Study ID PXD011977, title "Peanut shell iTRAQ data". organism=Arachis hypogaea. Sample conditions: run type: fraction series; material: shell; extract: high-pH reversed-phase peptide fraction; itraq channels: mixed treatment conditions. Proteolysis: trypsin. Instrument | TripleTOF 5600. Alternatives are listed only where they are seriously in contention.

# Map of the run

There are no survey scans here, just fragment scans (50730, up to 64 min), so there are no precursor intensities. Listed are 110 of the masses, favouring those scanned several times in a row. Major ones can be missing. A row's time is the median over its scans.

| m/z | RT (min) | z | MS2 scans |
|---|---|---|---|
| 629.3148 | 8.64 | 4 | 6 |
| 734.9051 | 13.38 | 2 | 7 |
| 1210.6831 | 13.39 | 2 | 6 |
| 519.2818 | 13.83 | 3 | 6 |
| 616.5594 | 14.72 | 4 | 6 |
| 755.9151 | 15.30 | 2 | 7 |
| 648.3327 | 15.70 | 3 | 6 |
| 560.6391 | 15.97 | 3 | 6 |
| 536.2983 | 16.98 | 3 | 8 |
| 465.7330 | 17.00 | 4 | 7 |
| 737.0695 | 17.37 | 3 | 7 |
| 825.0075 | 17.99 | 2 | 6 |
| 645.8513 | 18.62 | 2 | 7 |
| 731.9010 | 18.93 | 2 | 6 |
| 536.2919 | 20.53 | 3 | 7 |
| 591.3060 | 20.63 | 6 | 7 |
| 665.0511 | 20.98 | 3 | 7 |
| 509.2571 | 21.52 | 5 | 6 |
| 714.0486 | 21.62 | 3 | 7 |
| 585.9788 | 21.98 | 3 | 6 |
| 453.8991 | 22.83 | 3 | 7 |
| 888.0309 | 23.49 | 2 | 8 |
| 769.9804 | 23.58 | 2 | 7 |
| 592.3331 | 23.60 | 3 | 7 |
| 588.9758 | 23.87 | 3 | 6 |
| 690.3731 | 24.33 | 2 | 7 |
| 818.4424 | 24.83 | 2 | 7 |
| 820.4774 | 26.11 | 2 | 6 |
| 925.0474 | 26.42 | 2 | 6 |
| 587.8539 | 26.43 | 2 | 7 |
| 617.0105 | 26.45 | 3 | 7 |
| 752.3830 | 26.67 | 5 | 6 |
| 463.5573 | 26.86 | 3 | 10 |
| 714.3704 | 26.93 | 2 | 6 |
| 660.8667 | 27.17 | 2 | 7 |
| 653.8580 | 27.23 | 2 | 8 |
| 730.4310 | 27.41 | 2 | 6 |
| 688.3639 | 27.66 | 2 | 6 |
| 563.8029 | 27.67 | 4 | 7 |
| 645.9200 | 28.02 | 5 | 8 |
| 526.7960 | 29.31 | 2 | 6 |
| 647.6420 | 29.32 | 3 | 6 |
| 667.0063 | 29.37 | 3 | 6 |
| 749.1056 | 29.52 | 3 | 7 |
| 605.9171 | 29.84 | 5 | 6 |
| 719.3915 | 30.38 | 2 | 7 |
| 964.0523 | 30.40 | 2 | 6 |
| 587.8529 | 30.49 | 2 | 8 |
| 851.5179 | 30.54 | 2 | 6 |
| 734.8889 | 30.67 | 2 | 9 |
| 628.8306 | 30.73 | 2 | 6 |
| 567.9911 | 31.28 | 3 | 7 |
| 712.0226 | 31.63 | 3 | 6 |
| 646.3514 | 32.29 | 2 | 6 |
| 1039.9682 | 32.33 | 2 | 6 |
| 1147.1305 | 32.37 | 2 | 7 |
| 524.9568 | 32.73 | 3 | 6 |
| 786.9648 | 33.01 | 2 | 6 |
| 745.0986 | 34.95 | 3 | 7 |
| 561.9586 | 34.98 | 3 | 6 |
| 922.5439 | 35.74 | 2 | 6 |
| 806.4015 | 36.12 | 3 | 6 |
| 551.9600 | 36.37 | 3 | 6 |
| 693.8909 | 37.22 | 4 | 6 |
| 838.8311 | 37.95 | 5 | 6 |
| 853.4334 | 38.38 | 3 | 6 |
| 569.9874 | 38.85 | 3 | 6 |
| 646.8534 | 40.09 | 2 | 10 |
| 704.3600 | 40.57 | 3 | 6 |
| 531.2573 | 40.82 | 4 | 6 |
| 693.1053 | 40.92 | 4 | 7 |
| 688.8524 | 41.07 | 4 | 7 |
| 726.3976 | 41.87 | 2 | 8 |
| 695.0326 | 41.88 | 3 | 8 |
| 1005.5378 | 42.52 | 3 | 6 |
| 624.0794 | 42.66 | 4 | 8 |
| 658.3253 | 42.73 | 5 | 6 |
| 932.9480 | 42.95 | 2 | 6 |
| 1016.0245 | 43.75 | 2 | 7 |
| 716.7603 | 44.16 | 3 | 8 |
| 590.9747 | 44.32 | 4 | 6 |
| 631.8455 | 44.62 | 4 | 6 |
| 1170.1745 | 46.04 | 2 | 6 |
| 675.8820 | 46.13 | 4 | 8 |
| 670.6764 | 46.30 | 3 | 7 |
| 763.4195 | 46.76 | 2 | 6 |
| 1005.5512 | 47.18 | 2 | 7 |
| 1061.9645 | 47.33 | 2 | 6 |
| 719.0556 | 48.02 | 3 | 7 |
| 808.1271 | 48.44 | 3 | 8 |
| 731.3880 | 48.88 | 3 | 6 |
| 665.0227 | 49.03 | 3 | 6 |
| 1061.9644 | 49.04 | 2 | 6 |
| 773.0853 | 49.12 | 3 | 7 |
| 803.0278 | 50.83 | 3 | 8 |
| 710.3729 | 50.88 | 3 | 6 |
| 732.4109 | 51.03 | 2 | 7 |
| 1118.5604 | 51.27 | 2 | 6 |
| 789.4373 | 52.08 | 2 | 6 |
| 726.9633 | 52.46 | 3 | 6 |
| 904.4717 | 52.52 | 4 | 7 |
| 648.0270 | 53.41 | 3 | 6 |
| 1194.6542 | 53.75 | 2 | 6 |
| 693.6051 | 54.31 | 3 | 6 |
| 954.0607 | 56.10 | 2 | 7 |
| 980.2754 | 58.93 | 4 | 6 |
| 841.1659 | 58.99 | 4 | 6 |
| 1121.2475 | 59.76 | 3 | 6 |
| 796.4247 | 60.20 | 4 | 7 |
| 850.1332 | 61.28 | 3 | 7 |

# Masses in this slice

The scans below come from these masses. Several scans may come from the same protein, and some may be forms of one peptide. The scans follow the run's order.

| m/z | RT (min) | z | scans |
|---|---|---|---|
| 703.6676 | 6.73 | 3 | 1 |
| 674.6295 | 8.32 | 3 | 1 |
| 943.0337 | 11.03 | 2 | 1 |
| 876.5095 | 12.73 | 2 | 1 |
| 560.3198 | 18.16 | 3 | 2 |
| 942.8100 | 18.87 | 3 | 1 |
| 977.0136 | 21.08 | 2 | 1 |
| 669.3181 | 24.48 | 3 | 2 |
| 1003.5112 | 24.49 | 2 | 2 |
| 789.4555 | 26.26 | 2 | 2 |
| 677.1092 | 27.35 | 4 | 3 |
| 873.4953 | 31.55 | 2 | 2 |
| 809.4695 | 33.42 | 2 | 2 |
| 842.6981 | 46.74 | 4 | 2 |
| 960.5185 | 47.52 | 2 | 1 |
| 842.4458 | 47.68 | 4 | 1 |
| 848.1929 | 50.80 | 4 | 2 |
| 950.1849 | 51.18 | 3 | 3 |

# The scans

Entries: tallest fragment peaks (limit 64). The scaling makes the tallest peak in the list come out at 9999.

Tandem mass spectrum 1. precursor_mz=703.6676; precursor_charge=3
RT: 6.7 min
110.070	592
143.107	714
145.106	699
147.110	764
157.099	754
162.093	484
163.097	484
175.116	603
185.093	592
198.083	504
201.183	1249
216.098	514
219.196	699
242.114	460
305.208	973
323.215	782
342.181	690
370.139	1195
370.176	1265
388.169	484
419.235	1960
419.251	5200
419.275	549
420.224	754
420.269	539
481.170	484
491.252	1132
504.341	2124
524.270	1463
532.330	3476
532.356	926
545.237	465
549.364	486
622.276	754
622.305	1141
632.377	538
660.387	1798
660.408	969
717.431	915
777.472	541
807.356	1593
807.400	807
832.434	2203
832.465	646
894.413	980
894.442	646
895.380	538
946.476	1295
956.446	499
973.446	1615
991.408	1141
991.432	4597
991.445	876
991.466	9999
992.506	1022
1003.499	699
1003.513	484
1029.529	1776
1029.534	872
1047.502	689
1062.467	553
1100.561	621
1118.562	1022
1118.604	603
Peak annotations:
y1 175.116
whole tag 305.208
b1 419.251
y4 420.224
y5 491.252
a2 504.341
b2 532.330
y6 622.305
b3 660.408
b4 717.431
y8 807.356
b5 832.434
y9 894.413
b6 946.476
y10-H2O 973.446
y10 991.466
b7-H2O 1029.529
b8-H2O 1100.561
b8 1118.562
Peptide matches:
#1 (+304.21)-NIQGDNTAPSGQMASTGR (confidence 99%)
Protein: Ubiquitin-like domain-containing protein (Ahy_B06g079786, A0A444YG33)

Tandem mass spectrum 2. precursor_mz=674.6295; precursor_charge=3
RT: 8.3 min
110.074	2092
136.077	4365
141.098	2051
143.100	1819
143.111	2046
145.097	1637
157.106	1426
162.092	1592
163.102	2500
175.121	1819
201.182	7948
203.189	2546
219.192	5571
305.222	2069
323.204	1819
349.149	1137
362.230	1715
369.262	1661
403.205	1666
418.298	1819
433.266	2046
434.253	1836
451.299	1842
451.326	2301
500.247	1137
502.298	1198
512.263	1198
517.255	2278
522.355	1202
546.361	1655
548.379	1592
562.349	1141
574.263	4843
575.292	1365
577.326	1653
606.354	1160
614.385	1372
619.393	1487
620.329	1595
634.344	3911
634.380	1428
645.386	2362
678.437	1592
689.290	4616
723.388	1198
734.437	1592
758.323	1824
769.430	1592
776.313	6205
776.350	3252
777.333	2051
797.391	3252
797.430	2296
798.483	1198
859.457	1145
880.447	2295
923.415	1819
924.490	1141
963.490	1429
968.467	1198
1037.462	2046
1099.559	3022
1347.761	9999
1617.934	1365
Peak annotations:
Y immonium 136.077
y1-H2O 157.106
y1 175.121
SNF internal 349.149
b1 362.230
y5 403.205
b2 433.266
b3-H2O 502.298
y7 517.255
y8 574.263
b4 577.326
b5 634.344
y9 689.290
y10-H2O 758.323
y10 776.313
b6 797.391
b7-H2O 880.447
Peptide matches:
#1 (+304.21)-GASGGYTSNFSDGGGGGGGR (confidence 99%)
Protein: GBF-interacting protein 1 N-terminal domain-containing protein (Ahy_A07g031133, A0A445C2Z9)

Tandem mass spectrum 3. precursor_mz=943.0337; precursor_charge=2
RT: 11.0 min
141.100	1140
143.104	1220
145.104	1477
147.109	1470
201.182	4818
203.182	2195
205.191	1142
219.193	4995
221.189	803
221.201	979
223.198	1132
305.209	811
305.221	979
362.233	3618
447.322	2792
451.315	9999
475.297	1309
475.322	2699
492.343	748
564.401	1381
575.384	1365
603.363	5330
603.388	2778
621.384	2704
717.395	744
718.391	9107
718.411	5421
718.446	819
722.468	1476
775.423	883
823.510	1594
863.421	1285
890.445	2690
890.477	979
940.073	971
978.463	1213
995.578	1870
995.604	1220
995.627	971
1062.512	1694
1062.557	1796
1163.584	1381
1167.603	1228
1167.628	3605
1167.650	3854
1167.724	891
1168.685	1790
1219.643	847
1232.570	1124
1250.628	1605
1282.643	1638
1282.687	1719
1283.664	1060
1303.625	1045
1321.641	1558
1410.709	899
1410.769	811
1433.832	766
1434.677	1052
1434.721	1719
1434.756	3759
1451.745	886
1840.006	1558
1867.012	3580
Peak annotations:
b1 362.233
a2 447.322
y1 451.315
b2 475.322
y2 564.401
a3 575.384
b3 603.388
b4 718.411
y4 722.468
b5 775.423
y5 823.510
b6 890.445
y7 995.604
b8 1062.557
b9 1163.584
y9 1167.650
b10 1250.628
y10 1282.687
b11-H2O 1303.625
b11 1321.641
b12 1434.721
Peptide matches:
#1 (+304.21)-GLQN(+0.98)GDTATSAIK(+304.21) (confidence 99%)
Protein: glutamate synthase (ferredoxin) (Ahy_A06g026891, A0A445CLY7)

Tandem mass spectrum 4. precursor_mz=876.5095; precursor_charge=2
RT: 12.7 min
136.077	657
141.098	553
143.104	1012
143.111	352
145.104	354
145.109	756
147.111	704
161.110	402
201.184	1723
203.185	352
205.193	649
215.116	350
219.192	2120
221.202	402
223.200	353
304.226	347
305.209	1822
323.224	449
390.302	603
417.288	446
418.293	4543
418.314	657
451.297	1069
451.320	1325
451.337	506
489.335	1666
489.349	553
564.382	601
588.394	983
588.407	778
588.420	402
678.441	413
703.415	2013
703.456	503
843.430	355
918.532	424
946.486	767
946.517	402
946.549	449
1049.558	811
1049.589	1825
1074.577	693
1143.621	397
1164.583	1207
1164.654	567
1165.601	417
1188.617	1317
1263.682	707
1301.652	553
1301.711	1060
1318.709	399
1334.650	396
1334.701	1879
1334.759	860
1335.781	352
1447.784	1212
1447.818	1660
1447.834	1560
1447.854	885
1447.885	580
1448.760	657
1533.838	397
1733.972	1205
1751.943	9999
Peak annotations:
a1 390.302
b1 418.293
y1 451.320
b2 489.335
b3 588.407
y3 678.441
y5-NH3 918.532
b7 946.517
y7 1049.589
b8 1074.577
b9 1188.617
y9 1263.682
b10 1301.711
y10 1334.701
Peptide matches:
#1 (+304.21)-IAVDGGEQNLK(+304.21) (confidence 99%)
Protein: CREG-like beta-barrel domain-containing protein (Ahy_A09g046739, A0A445BQS4)

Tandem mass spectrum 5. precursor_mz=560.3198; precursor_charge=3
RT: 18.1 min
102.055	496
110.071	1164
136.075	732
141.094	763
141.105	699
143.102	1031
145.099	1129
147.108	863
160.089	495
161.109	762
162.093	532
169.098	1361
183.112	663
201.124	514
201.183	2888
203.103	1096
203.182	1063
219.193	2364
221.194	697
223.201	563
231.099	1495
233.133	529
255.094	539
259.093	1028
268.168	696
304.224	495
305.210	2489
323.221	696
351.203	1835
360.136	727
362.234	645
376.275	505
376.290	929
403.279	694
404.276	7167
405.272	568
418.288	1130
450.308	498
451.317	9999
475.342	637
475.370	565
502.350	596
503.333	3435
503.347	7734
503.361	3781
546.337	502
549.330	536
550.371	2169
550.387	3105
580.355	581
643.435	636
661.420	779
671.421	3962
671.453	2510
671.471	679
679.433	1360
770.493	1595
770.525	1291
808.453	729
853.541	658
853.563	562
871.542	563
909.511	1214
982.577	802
Peak annotations: none
Peptide matches: unidentified

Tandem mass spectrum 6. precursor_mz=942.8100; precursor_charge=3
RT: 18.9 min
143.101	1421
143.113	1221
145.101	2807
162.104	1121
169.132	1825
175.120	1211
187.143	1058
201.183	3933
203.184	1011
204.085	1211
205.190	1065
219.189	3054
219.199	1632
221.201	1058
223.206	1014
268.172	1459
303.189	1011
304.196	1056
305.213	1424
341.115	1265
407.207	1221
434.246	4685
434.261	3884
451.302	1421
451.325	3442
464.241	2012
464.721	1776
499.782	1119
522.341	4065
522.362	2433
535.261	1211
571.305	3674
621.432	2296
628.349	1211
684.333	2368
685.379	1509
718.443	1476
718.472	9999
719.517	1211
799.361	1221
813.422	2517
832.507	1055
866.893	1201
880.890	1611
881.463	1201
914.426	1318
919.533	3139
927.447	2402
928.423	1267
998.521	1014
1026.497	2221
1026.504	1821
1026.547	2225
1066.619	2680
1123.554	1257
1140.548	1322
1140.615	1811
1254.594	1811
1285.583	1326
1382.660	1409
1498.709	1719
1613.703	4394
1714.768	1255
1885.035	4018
Peak annotations:
whole tag 305.213
b5(2+) 407.207
b1 434.261
y1 451.325
b6(2+) 464.241
y2 522.362
b2 571.305
y3 621.432
y4 718.472
b5 813.422
y5 832.507
b13(2+) 880.890
b6 927.447
b7 1026.547
y7 1066.619
b8-NH3 1123.554
b8 1140.548
b9 1254.594
b11 1498.709
b12 1613.703
Peptide matches:
#1 (+304.21)-EHGGQNVNNEDDFFSNPVAK(+304.21) (confidence 99%)
Protein: mannan endo-1,4-beta-mannosidase (Ahy_A06g027237, A0A445CN38)

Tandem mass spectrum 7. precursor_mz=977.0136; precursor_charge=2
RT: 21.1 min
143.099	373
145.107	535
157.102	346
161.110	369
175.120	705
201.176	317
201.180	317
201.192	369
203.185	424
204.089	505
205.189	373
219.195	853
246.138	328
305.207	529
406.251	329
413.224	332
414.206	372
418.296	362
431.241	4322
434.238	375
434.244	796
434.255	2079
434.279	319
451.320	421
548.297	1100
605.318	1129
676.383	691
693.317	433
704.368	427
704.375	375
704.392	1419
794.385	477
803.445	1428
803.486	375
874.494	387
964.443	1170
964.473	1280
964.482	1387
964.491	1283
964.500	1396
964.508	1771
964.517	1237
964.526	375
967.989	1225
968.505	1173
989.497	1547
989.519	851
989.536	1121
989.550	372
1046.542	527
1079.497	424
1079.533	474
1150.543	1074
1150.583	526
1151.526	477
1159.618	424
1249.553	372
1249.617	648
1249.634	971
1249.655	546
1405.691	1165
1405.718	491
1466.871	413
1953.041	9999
Peak annotations:
y1 175.120
y4-H2O 413.224
y4-NH3 414.206
y4 431.241
b1 434.255
b2 548.297
b3 605.318
b4 704.392
y7 794.385
b5 803.445
b6 874.494
y9 964.482
p-H2O(2+) 967.989
p-NH3(2+) 968.505
b7 989.519
b8 1046.542
y10 1079.497
y11 1150.543
b9 1159.618
y12 1249.617
y14 1405.718
Peptide matches:
#1 (+304.21)-ENGVVADGITFDQGAR (confidence 99%)
Protein: fructokinase (Ahy_B08g094306, A0A444Y8R8)

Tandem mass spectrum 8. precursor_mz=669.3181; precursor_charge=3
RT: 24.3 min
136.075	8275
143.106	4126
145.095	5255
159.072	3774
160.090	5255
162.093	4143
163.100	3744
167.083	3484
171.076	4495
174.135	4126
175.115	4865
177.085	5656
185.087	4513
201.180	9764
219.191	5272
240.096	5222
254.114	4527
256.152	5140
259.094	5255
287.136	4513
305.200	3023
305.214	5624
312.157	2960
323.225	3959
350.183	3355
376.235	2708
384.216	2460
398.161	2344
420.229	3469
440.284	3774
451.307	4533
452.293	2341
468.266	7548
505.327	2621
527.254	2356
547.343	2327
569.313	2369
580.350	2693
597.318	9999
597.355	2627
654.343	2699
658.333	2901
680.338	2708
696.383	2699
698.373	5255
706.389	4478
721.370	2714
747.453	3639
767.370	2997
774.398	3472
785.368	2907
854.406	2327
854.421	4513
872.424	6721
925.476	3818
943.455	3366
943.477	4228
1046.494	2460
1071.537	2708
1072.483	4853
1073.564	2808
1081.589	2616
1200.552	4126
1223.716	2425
Peak annotations:
Y immonium 136.075
y2 177.085
y3-H2O 287.136
whole tag 305.214
a1 440.284
a2 569.313
b2 597.318
b3 698.373
b5-H2O 854.421
b5 872.424
b6 943.477
y10-NH3 1046.494
b8 1200.552
Peptide matches:
#1 (+304.21)-YETSSAEQVTTSLQSA (confidence 90%)
Protein: glutamate synthase (ferredoxin) (Ahy_A06g026891, A0A445CLY7)

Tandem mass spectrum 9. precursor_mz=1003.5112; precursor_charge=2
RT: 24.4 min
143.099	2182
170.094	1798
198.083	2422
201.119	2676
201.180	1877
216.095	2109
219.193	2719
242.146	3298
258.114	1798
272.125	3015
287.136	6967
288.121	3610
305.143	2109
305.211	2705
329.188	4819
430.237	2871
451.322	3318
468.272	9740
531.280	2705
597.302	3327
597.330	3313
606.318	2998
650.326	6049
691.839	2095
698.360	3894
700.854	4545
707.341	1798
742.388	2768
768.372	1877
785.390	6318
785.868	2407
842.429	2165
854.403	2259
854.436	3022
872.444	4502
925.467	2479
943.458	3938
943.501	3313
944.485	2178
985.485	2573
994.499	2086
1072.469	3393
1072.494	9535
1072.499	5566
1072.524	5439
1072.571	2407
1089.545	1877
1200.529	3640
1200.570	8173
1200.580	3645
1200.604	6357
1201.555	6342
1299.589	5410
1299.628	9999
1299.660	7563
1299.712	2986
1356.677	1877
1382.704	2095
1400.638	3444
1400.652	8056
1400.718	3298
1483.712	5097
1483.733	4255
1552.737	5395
Same neutral mass as scan 8, in a different charge state and at about the same time. Shared peaks include that scan's b3, b6 and b8.
Peak annotations:
y3-H2O 287.136
y3-NH3 288.121
y3 305.143
whole tag 305.211
b1 468.272
y6 606.318
b3 698.360
y7 707.341
b4 785.390
b5-H2O 854.403
b6-H2O 925.467
b6 943.458
p-H2O(2+) 994.499
b7 1072.499
b8 1200.570
b9 1299.628
b10 1400.652
b11-H2O 1483.712
Peptide matches:
#1 (+304.21)-YETSSAEQVTTSLQSA (confidence 99%)
Protein: glutamate synthase (ferredoxin) (Ahy_A06g026891, A0A445CLY7)

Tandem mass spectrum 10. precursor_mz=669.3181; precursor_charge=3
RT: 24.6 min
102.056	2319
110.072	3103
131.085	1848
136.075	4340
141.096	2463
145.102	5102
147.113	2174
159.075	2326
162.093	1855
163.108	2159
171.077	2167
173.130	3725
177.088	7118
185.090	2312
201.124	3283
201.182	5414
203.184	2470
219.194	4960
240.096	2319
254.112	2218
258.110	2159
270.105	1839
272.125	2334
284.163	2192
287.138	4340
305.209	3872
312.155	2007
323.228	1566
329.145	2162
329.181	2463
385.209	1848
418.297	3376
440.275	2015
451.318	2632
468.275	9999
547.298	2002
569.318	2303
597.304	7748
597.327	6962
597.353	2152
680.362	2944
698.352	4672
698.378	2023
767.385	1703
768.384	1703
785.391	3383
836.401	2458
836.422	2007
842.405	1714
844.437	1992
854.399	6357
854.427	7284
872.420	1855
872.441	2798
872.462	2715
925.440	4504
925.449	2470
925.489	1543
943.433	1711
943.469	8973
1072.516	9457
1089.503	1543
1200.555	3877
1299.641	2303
Same precursor as scan 8 and at about the same time. Recurring here: scan 8's b2, b3, b5, b6, b8 and y2.
Peak annotations:
E immonium 102.056
Y immonium 136.075
y2-H2O 159.075
VT-CO internal 173.130
y2 177.088
VT internal 201.124
EQ-H2O internal 240.096
EQ internal 258.110
y3-H2O 287.138
AEQ internal 329.145
QVT internal 329.181
a1 440.275
b1 468.275
a2 569.318
b2 597.327
b3-H2O 680.362
b3 698.378
b4-H2O 767.385
b4-H2O M+1 768.384
b4 785.391
a5 844.437
b5-H2O 854.427
b5 872.420
b6-H2O 925.449
b6 943.469
b7 1072.516
b8 1200.555
b9 1299.641
Peptide matches:
#1 (+304.21)-YETSSAEQVTTSLQSA (confidence 99%)
Protein: glutamate synthase (ferredoxin) (Ahy_A06g026891, A0A445CLY7)

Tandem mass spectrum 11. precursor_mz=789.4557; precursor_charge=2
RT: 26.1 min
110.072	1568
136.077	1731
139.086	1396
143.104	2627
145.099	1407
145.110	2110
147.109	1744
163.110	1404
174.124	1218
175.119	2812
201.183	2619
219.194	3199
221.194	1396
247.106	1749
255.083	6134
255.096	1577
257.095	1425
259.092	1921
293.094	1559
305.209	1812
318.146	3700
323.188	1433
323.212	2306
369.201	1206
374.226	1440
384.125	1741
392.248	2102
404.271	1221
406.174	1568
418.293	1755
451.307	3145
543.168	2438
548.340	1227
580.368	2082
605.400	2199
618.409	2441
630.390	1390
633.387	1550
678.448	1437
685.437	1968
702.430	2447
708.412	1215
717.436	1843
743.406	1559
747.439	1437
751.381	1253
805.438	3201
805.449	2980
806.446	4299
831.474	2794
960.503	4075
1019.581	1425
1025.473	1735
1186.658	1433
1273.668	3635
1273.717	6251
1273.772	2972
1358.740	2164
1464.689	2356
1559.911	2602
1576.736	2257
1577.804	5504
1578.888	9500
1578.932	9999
Peak annotations:
y1 175.119
b1 392.248
b3 618.409
y6 630.390
y7 717.436
y8 831.474
y9 960.503
b7 1019.581
y11 1186.658
Peptide matches:
#1 (+304.21)-SLIENSAITLGR (confidence 90%)
Protein: Importin N-terminal domain-containing protein (Ahy_B09g099703, A0A444XUK2)

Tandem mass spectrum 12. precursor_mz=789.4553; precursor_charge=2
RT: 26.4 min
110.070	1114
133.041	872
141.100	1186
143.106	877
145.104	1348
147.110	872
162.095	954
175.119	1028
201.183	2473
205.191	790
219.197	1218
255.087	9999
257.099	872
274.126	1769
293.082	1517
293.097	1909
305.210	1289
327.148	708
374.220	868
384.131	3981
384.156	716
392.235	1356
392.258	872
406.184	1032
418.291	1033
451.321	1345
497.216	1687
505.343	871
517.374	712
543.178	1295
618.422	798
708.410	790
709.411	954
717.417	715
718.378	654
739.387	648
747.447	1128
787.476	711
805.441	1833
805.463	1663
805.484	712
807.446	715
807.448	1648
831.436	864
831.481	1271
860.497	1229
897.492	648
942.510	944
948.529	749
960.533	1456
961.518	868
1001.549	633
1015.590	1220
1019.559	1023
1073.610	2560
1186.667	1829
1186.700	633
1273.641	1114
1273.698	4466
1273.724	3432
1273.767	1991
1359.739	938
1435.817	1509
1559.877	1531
Same precursor as scan 11 and at about the same time. Shared peaks include scan 11's b3, b7, y1, y8 and y11.
Peak annotations:
y1 175.119
whole tag 305.210
b3 618.422
y7 717.417
b4 747.447
y8 831.481
y9-H2O 942.510
b6 948.529
b7-H2O 1001.549
b7 1019.559
y10 1073.610
y11 1186.667
Peptide matches:
#1 (+304.21)-SLIENSAITLGR (confidence 90%)
Protein: Importin N-terminal domain-containing protein (Ahy_B09g099703, A0A444XUK2)

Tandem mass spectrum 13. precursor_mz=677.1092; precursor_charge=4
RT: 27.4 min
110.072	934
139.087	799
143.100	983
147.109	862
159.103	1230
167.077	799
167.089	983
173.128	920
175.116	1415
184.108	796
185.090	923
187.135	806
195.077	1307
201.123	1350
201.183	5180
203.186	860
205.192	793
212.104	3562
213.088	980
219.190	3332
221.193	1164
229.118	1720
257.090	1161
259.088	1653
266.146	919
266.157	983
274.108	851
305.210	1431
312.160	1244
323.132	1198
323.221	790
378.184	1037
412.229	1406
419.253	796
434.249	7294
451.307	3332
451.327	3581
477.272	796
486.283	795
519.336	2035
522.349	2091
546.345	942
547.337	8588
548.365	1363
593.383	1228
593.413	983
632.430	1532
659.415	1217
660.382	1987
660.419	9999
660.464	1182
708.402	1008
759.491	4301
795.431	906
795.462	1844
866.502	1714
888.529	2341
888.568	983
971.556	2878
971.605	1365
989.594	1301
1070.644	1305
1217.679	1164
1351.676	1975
Peak annotations:
TV-CO internal 173.128
PS internal 185.090
TV internal 201.123
VE internal 229.118
whole tag 305.210
b1 434.249
y1 451.327
a2 519.336
y2 522.349
b2 547.337
y3 593.383
a3 632.430
b3 660.419
b4 759.491
y5 795.462
y6 866.502
b5 888.529
b6-H2O 971.556
b6 989.594
b7-H2O 1070.644
b8 1217.679
Peptide matches:
#1 (+304.21)-ELIVETVEPNPSVQASDAAK(+304.21) (confidence 99%)
Protein: allene-oxide cyclase (Ahy_Scaffold8g108482, A0A444WNM3)

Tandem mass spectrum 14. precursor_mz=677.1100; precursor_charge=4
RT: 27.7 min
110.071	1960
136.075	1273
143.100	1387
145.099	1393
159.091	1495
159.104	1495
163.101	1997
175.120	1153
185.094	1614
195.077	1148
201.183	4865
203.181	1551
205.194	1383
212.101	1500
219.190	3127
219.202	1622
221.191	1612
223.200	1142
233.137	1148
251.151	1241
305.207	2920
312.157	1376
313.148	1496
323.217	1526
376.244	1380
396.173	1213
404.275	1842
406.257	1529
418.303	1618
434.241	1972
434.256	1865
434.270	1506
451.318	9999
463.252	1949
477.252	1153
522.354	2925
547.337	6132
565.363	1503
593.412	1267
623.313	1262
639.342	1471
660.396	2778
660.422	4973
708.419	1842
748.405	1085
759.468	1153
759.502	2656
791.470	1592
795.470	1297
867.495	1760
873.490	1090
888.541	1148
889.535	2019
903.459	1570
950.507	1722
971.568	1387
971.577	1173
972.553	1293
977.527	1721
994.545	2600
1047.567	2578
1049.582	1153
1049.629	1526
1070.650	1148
The same precursor as scan 13 and at about the same time. Recurring here: that scan's b1, b2, b3, b4, b5, y1 and y2.
Peak annotations:
a1 406.257
b1 434.256
y1 451.318
y2 522.354
b2 547.337
PNPSVQ internal 623.313
b3 660.422
y4 708.419
b4 759.502
b5 888.541
b6-H2O 971.568
y7-NH3 977.527
y7 994.545
b7-H2O 1070.650
Peptide matches:
#1 (+304.21)-ELIVETVEPNPSVQASDAAK(+304.21) (confidence 99%)
Protein: allene-oxide cyclase (Ahy_Scaffold8g108482, A0A444WNM3)

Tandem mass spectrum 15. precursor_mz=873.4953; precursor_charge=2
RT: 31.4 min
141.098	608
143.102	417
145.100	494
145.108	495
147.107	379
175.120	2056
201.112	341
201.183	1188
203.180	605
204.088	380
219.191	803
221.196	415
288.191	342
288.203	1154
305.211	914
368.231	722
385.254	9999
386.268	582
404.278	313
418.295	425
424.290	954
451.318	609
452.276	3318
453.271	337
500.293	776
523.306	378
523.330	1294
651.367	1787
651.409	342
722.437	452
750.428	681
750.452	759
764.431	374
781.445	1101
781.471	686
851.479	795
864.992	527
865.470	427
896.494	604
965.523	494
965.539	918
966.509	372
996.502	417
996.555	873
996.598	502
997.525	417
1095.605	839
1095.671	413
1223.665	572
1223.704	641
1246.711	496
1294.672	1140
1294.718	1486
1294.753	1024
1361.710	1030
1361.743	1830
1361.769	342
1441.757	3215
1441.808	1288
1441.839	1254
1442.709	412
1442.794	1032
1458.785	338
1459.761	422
Peak annotations:
y1 175.120
y2 288.203
whole tag 305.211
y3-NH3 368.231
y3 385.254
a1 424.290
b1 452.276
b3 651.367
b4 750.452
y7-NH3 764.431
y7 781.445
b5 851.479
p-NH3(2+) 864.992
b6 965.539
y9 996.555
y10 1095.605
y11 1223.665
b9 1246.711
y12 1294.718
b10 1361.743
b11-NH3 1441.757
b11 1458.785
Peptide matches:
#1 (+304.21)-FAQVTNPAIDPLR (confidence 99%)
Protein: glutamate synthase (ferredoxin) (Ahy_A06g026891, A0A445CLY7)

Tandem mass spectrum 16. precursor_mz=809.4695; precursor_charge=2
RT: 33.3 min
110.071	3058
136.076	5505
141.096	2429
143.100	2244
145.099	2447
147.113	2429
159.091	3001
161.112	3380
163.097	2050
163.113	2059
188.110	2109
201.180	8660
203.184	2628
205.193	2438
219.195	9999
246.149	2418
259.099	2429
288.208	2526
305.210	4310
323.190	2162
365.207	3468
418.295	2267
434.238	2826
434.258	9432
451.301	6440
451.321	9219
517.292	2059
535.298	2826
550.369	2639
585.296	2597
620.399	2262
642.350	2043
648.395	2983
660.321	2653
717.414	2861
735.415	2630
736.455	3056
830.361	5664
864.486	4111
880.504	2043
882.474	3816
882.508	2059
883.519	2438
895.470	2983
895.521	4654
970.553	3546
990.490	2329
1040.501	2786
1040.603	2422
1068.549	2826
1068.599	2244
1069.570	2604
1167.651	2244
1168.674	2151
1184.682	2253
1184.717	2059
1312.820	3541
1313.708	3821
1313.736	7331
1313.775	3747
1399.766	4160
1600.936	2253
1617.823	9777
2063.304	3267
Peak annotations:
W immonium 159.091
whole tag 305.210
b1 434.258
y1 451.321
b2-H2O 517.292
b2 535.298
a3 620.399
b3 648.395
b4-H2O 717.414
b4 735.415
y3 736.455
b5-H2O 864.486
b5 882.474
y4 883.519
y5 970.553
b6 1068.549
b7 1167.651
y7 1184.682
Peptide matches:
#1 (+304.21)-ETLSFWVK(+304.21) (confidence 99%)
Protein: glutamate synthase (ferredoxin) (Ahy_A06g026891, A0A445CLY7)

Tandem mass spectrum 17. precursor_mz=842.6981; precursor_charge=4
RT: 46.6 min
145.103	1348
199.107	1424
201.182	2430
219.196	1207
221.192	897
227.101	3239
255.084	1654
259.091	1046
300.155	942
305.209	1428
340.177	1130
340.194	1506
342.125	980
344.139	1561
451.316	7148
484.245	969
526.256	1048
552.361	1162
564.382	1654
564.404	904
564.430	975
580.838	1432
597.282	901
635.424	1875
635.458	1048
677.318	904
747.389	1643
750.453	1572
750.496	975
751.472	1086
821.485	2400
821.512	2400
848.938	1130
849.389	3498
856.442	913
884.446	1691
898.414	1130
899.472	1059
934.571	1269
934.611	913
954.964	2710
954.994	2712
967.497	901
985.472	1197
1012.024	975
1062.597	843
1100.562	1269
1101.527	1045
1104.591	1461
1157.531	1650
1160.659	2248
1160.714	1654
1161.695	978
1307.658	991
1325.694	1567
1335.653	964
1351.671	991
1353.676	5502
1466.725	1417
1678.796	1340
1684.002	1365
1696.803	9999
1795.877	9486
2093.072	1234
Peak annotations:
PE-CO internal 199.107
PE internal 227.101
LAD internal 300.155
whole tag 305.209
DPE internal 342.125
y1 451.316
b6-H2O(2+) 484.245
y2 564.404
y8(2+) 580.838
PEIADA internal 597.282
b4 747.389
y4 750.453
y5 821.512
b5 884.446
y6 934.571
b15(2+) 954.994
b6-H2O 967.497
b8 1157.531
b10-H2O 1335.653
b10 1353.676
b11 1466.725
b13-H2O 1678.796
b13 1696.803
b14 1795.877
b17 2093.072
Peptide matches:
#1 (+304.21)-NQEAHTN(+0.98)GPVLDDVLLADPEIADAIK(+304.21) (confidence 95%)
Protein: glutamate synthase (ferredoxin) (Ahy_A06g026891, A0A445CLY7)

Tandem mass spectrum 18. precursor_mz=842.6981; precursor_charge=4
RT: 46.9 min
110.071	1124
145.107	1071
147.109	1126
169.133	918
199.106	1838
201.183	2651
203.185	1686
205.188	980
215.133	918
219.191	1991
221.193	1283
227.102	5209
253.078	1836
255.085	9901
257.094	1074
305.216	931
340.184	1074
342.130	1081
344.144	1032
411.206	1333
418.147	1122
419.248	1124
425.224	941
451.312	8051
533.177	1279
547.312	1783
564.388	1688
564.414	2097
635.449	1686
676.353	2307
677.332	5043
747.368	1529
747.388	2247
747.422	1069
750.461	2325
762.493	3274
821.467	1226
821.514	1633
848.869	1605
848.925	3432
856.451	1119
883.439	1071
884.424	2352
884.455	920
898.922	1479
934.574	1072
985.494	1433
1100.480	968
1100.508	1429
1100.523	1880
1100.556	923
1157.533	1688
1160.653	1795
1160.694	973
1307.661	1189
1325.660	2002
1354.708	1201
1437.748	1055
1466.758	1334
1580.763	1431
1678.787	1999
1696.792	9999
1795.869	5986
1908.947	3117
Same precursor as scan 17 and at about the same time. The peaks in common include scan 17's b5, b8, b13, b14, y1, y4, y5 and y6.
Peak annotations:
H immonium 110.071
PE-CO internal 199.106
PE internal 227.102
PEI internal 340.184
LDD internal 344.144
b1 419.248
y1 451.312
b2 547.312
y2 564.388
y3 635.449
b3 676.353
b10(2+) 677.332
b4 747.388
y4 750.461
y5 821.514
a5 856.451
b5 884.455
y6 934.574
b6 985.494
b7 1100.523
b8 1157.533
y8 1160.694
b11 1466.758
b13-H2O 1678.787
b13 1696.792
b14 1795.869
b15 1908.947
Peptide matches:
#1 (+304.21)-NQEAHTN(+0.98)GPVLDDVLLADPEIADAIK(+304.21) (confidence 99%)
Protein: glutamate synthase (ferredoxin) (Ahy_A06g026891, A0A445CLY7)

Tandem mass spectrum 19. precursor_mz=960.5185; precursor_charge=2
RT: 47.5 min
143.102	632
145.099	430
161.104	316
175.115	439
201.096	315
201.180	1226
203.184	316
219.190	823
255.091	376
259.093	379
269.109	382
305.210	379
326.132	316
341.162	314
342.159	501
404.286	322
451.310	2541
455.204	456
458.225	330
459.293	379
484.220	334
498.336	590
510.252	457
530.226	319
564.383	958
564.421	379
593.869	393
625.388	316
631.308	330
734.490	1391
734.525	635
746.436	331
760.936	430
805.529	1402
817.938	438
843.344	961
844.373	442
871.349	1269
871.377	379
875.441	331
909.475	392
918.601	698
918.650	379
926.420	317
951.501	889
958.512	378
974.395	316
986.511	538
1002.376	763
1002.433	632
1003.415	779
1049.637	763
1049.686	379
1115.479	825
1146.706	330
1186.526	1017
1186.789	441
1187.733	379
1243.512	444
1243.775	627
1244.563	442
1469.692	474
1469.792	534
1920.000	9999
Peak annotations:
whole tag 305.210
y1 451.310
y8(2+) 593.869
y4 734.490
y5 805.529
y12(2+) 817.938
b8 871.349
y13(2+) 875.441
p-H2O(2+) 951.501
a9 974.395
b9 1002.376
y7 1049.686
b10 1115.479
b11 1186.526
b12 1243.512
b14 1469.692
p 1920.000
Peptide matches:
#1 LGDDEFGHMLAGILK(+304.21) (confidence 75%)
Protein: fructokinase (Ahy_B08g094306, A0A444Y8R8), if the peptide is right

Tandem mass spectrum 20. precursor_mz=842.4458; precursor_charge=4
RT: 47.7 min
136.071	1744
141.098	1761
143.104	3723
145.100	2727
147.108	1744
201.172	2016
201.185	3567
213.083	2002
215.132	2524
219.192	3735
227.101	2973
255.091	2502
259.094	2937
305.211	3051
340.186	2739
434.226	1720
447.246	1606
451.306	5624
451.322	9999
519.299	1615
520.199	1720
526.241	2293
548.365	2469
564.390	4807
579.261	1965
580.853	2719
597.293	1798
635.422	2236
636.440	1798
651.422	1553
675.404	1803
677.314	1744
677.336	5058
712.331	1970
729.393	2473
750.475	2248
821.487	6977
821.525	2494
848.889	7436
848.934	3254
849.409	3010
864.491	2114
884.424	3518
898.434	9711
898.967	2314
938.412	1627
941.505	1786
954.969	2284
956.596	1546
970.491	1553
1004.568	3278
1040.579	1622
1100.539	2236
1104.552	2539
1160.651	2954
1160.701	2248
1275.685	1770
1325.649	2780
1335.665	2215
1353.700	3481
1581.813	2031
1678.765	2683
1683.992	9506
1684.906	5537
Compared with scan 18, this peptide measures about 1.01 Da lighter. The peaks in common include scan 18's y1, y4, y5 and y8.
Peak annotations:
b5-NH3(2+) 434.226
y1 451.322
y8(2+) 580.853
b4-H2O 729.393
y4 750.475
y5 821.525
y8 1160.701
b10-NH3 1335.665
Peptide matches:
#1 (+304.21)-NQEAHTNGPVLDDVLLADPEIADAIK(+304.21) (confidence 60%)
Protein: glutamate synthase (ferredoxin) (Ahy_A06g026891, A0A445CLY7), if the peptide is right

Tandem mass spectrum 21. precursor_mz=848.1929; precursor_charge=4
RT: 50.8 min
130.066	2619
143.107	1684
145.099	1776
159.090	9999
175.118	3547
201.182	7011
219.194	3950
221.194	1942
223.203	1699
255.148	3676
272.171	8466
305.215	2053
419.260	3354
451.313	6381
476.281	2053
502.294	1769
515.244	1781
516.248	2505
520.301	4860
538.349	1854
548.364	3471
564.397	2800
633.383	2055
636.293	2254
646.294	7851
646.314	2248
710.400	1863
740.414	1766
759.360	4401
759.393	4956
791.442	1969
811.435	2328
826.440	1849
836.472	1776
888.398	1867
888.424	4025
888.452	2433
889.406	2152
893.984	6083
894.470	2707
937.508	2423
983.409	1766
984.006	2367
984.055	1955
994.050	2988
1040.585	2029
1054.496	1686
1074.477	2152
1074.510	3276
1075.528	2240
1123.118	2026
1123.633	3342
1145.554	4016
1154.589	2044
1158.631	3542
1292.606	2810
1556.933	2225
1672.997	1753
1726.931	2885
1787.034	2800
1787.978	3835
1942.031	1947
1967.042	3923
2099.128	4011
Peak annotations:
W immonium 159.090
y1 175.118
y2-NH3 255.148
y2 272.171
b1 419.260
b2-H2O 502.294
b2 520.301
b3 633.383
y5 646.294
y6 759.393
b5 791.442
b10(2+) 836.472
y7 888.424
b11(2+) 893.984
b13-H2O(2+) 984.055
b14-H2O(2+) 1040.585
y8 1074.510
b15(2+) 1123.118
y9 1145.554
b16(2+) 1158.631
y10 1292.606
b9 1556.933
b13-H2O 1967.042
Peptide matches:
#1 (+304.21)-NTITGVAYK(+304.21)DDPTIFAWELMNEPR (confidence 99%)
Protein: mannan endo-1,4-beta-mannosidase (Ahy_A06g027237, A0A445CN38)

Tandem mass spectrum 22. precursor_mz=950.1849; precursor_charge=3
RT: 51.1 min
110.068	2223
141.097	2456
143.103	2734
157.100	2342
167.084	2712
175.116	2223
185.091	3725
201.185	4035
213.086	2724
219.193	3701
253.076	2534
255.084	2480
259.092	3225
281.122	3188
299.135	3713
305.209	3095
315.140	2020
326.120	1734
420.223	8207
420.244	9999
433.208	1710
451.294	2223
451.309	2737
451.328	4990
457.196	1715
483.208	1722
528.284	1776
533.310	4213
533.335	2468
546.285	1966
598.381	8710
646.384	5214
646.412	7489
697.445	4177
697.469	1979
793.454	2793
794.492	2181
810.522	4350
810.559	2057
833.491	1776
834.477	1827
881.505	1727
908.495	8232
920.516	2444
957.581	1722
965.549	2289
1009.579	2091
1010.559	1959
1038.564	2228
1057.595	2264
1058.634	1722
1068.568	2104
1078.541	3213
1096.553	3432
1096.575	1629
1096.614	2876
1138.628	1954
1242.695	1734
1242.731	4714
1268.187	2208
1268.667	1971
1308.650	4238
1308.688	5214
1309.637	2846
Peak annotations:
PSN-H2O internal 281.122
PSN internal 299.135
whole tag 305.209
y1 451.309
PSTFI internal 546.285
y2 598.381
y3 697.445
y4 810.522
b5 908.495
y6 1058.634
b7 1096.575
y8 1242.731
b9 1308.650
Peptide matches:
#1 (+304.21)-DILFDTSPDPSNPSTFIVFK(+304.21) (confidence 90%)
Protein: alpha-glucosidase (Ahy_Scaffold6g107914, A0A444WNW7)

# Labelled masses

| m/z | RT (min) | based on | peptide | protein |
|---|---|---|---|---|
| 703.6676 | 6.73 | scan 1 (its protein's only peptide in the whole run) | (+304.21)-NIQGDNTAPSGQMASTGR | Ubiquitin-like domain-containing protein (A0A444YG33) (rests on one peptide) |
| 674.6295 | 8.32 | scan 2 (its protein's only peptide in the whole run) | (+304.21)-GASGGYTSNFSDGGGGGGGR | GBF-interacting protein 1 N-terminal domain-containing protein (A0A445C2Z9) (rests on one peptide) |
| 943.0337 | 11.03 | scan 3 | (+304.21)-GLQN(+0.98)GDTATSAIK(+304.21) | glutamate synthase (ferredoxin) (A0A445CLY7) |
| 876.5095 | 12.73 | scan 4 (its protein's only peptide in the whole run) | (+304.21)-IAVDGGEQNLK(+304.21) | CREG-like beta-barrel domain-containing protein (A0A445BQS4) (rests on one peptide) |
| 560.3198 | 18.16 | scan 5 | unlabelled | - |
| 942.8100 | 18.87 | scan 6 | (+304.21)-EHGGQNVNNEDDFFSNPVAK(+304.21) | mannan endo-1,4-beta-mannosidase (A0A445CN38) |
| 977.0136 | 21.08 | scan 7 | (+304.21)-ENGVVADGITFDQGAR | fructokinase (A0A444Y8R8) |
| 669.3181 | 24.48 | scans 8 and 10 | (+304.21)-YETSSAEQVTTSLQSA | glutamate synthase (ferredoxin) (A0A445CLY7) |
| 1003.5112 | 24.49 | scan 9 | (+304.21)-YETSSAEQVTTSLQSA | glutamate synthase (ferredoxin) (A0A445CLY7) |
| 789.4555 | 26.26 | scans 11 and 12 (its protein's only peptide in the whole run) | (+304.21)-SLIENSAITLGR | Importin N-terminal domain-containing protein (A0A444XUK2) (rests on one peptide) |
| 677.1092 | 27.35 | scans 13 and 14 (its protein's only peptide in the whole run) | (+304.21)-ELIVETVEPNPSVQASDAAK(+304.21) | allene-oxide cyclase (A0A444WNM3) (rests on one peptide) |
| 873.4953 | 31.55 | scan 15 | (+304.21)-FAQVTNPAIDPLR | glutamate synthase (ferredoxin) (A0A445CLY7) |
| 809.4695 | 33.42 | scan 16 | (+304.21)-ETLSFWVK(+304.21) | glutamate synthase (ferredoxin) (A0A445CLY7) |
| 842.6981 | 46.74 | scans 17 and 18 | (+304.21)-NQEAHTN(+0.98)GPVLDDVLLADPEIADAIK(+304.21) | glutamate synthase (ferredoxin) (A0A445CLY7) |
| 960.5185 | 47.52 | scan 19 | LGDDEFGHMLAGILK(+304.21) (uncertain) | fructokinase (A0A444Y8R8), if the peptide is right |
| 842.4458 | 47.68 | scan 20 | (+304.21)-NQEAHTNGPVLDDVLLADPEIADAIK(+304.21) (uncertain) | glutamate synthase (ferredoxin) (A0A445CLY7), if the peptide is right |
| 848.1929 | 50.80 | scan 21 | (+304.21)-NTITGVAYK(+304.21)DDPTIFAWELMNEPR | mannan endo-1,4-beta-mannosidase (A0A445CN38) |
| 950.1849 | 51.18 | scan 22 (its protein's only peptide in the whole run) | (+304.21)-DILFDTSPDPSNPSTFIVFK(+304.21) | alpha-glucosidase (A0A444WNW7) (rests on one peptide) |

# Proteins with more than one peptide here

- Scans 3, 8, 9, 10, 15, 16, 17 and 18: 5 peptides of glutamate synthase (ferredoxin) (Ahy_A06g026891, A0A445CLY7). These scans cover residues 611-623, 877-884, 1034-1046, 1340-1365 and 1612-1627 of its 1627 residues. Scan 20 may belong here too.
- Scans 6 and 21: 2 peptides of mannan endo-1,4-beta-mannosidase (Ahy_A06g027237, A0A445CN38). These scans cover residues 165-184 and 205-228 of its 422 residues.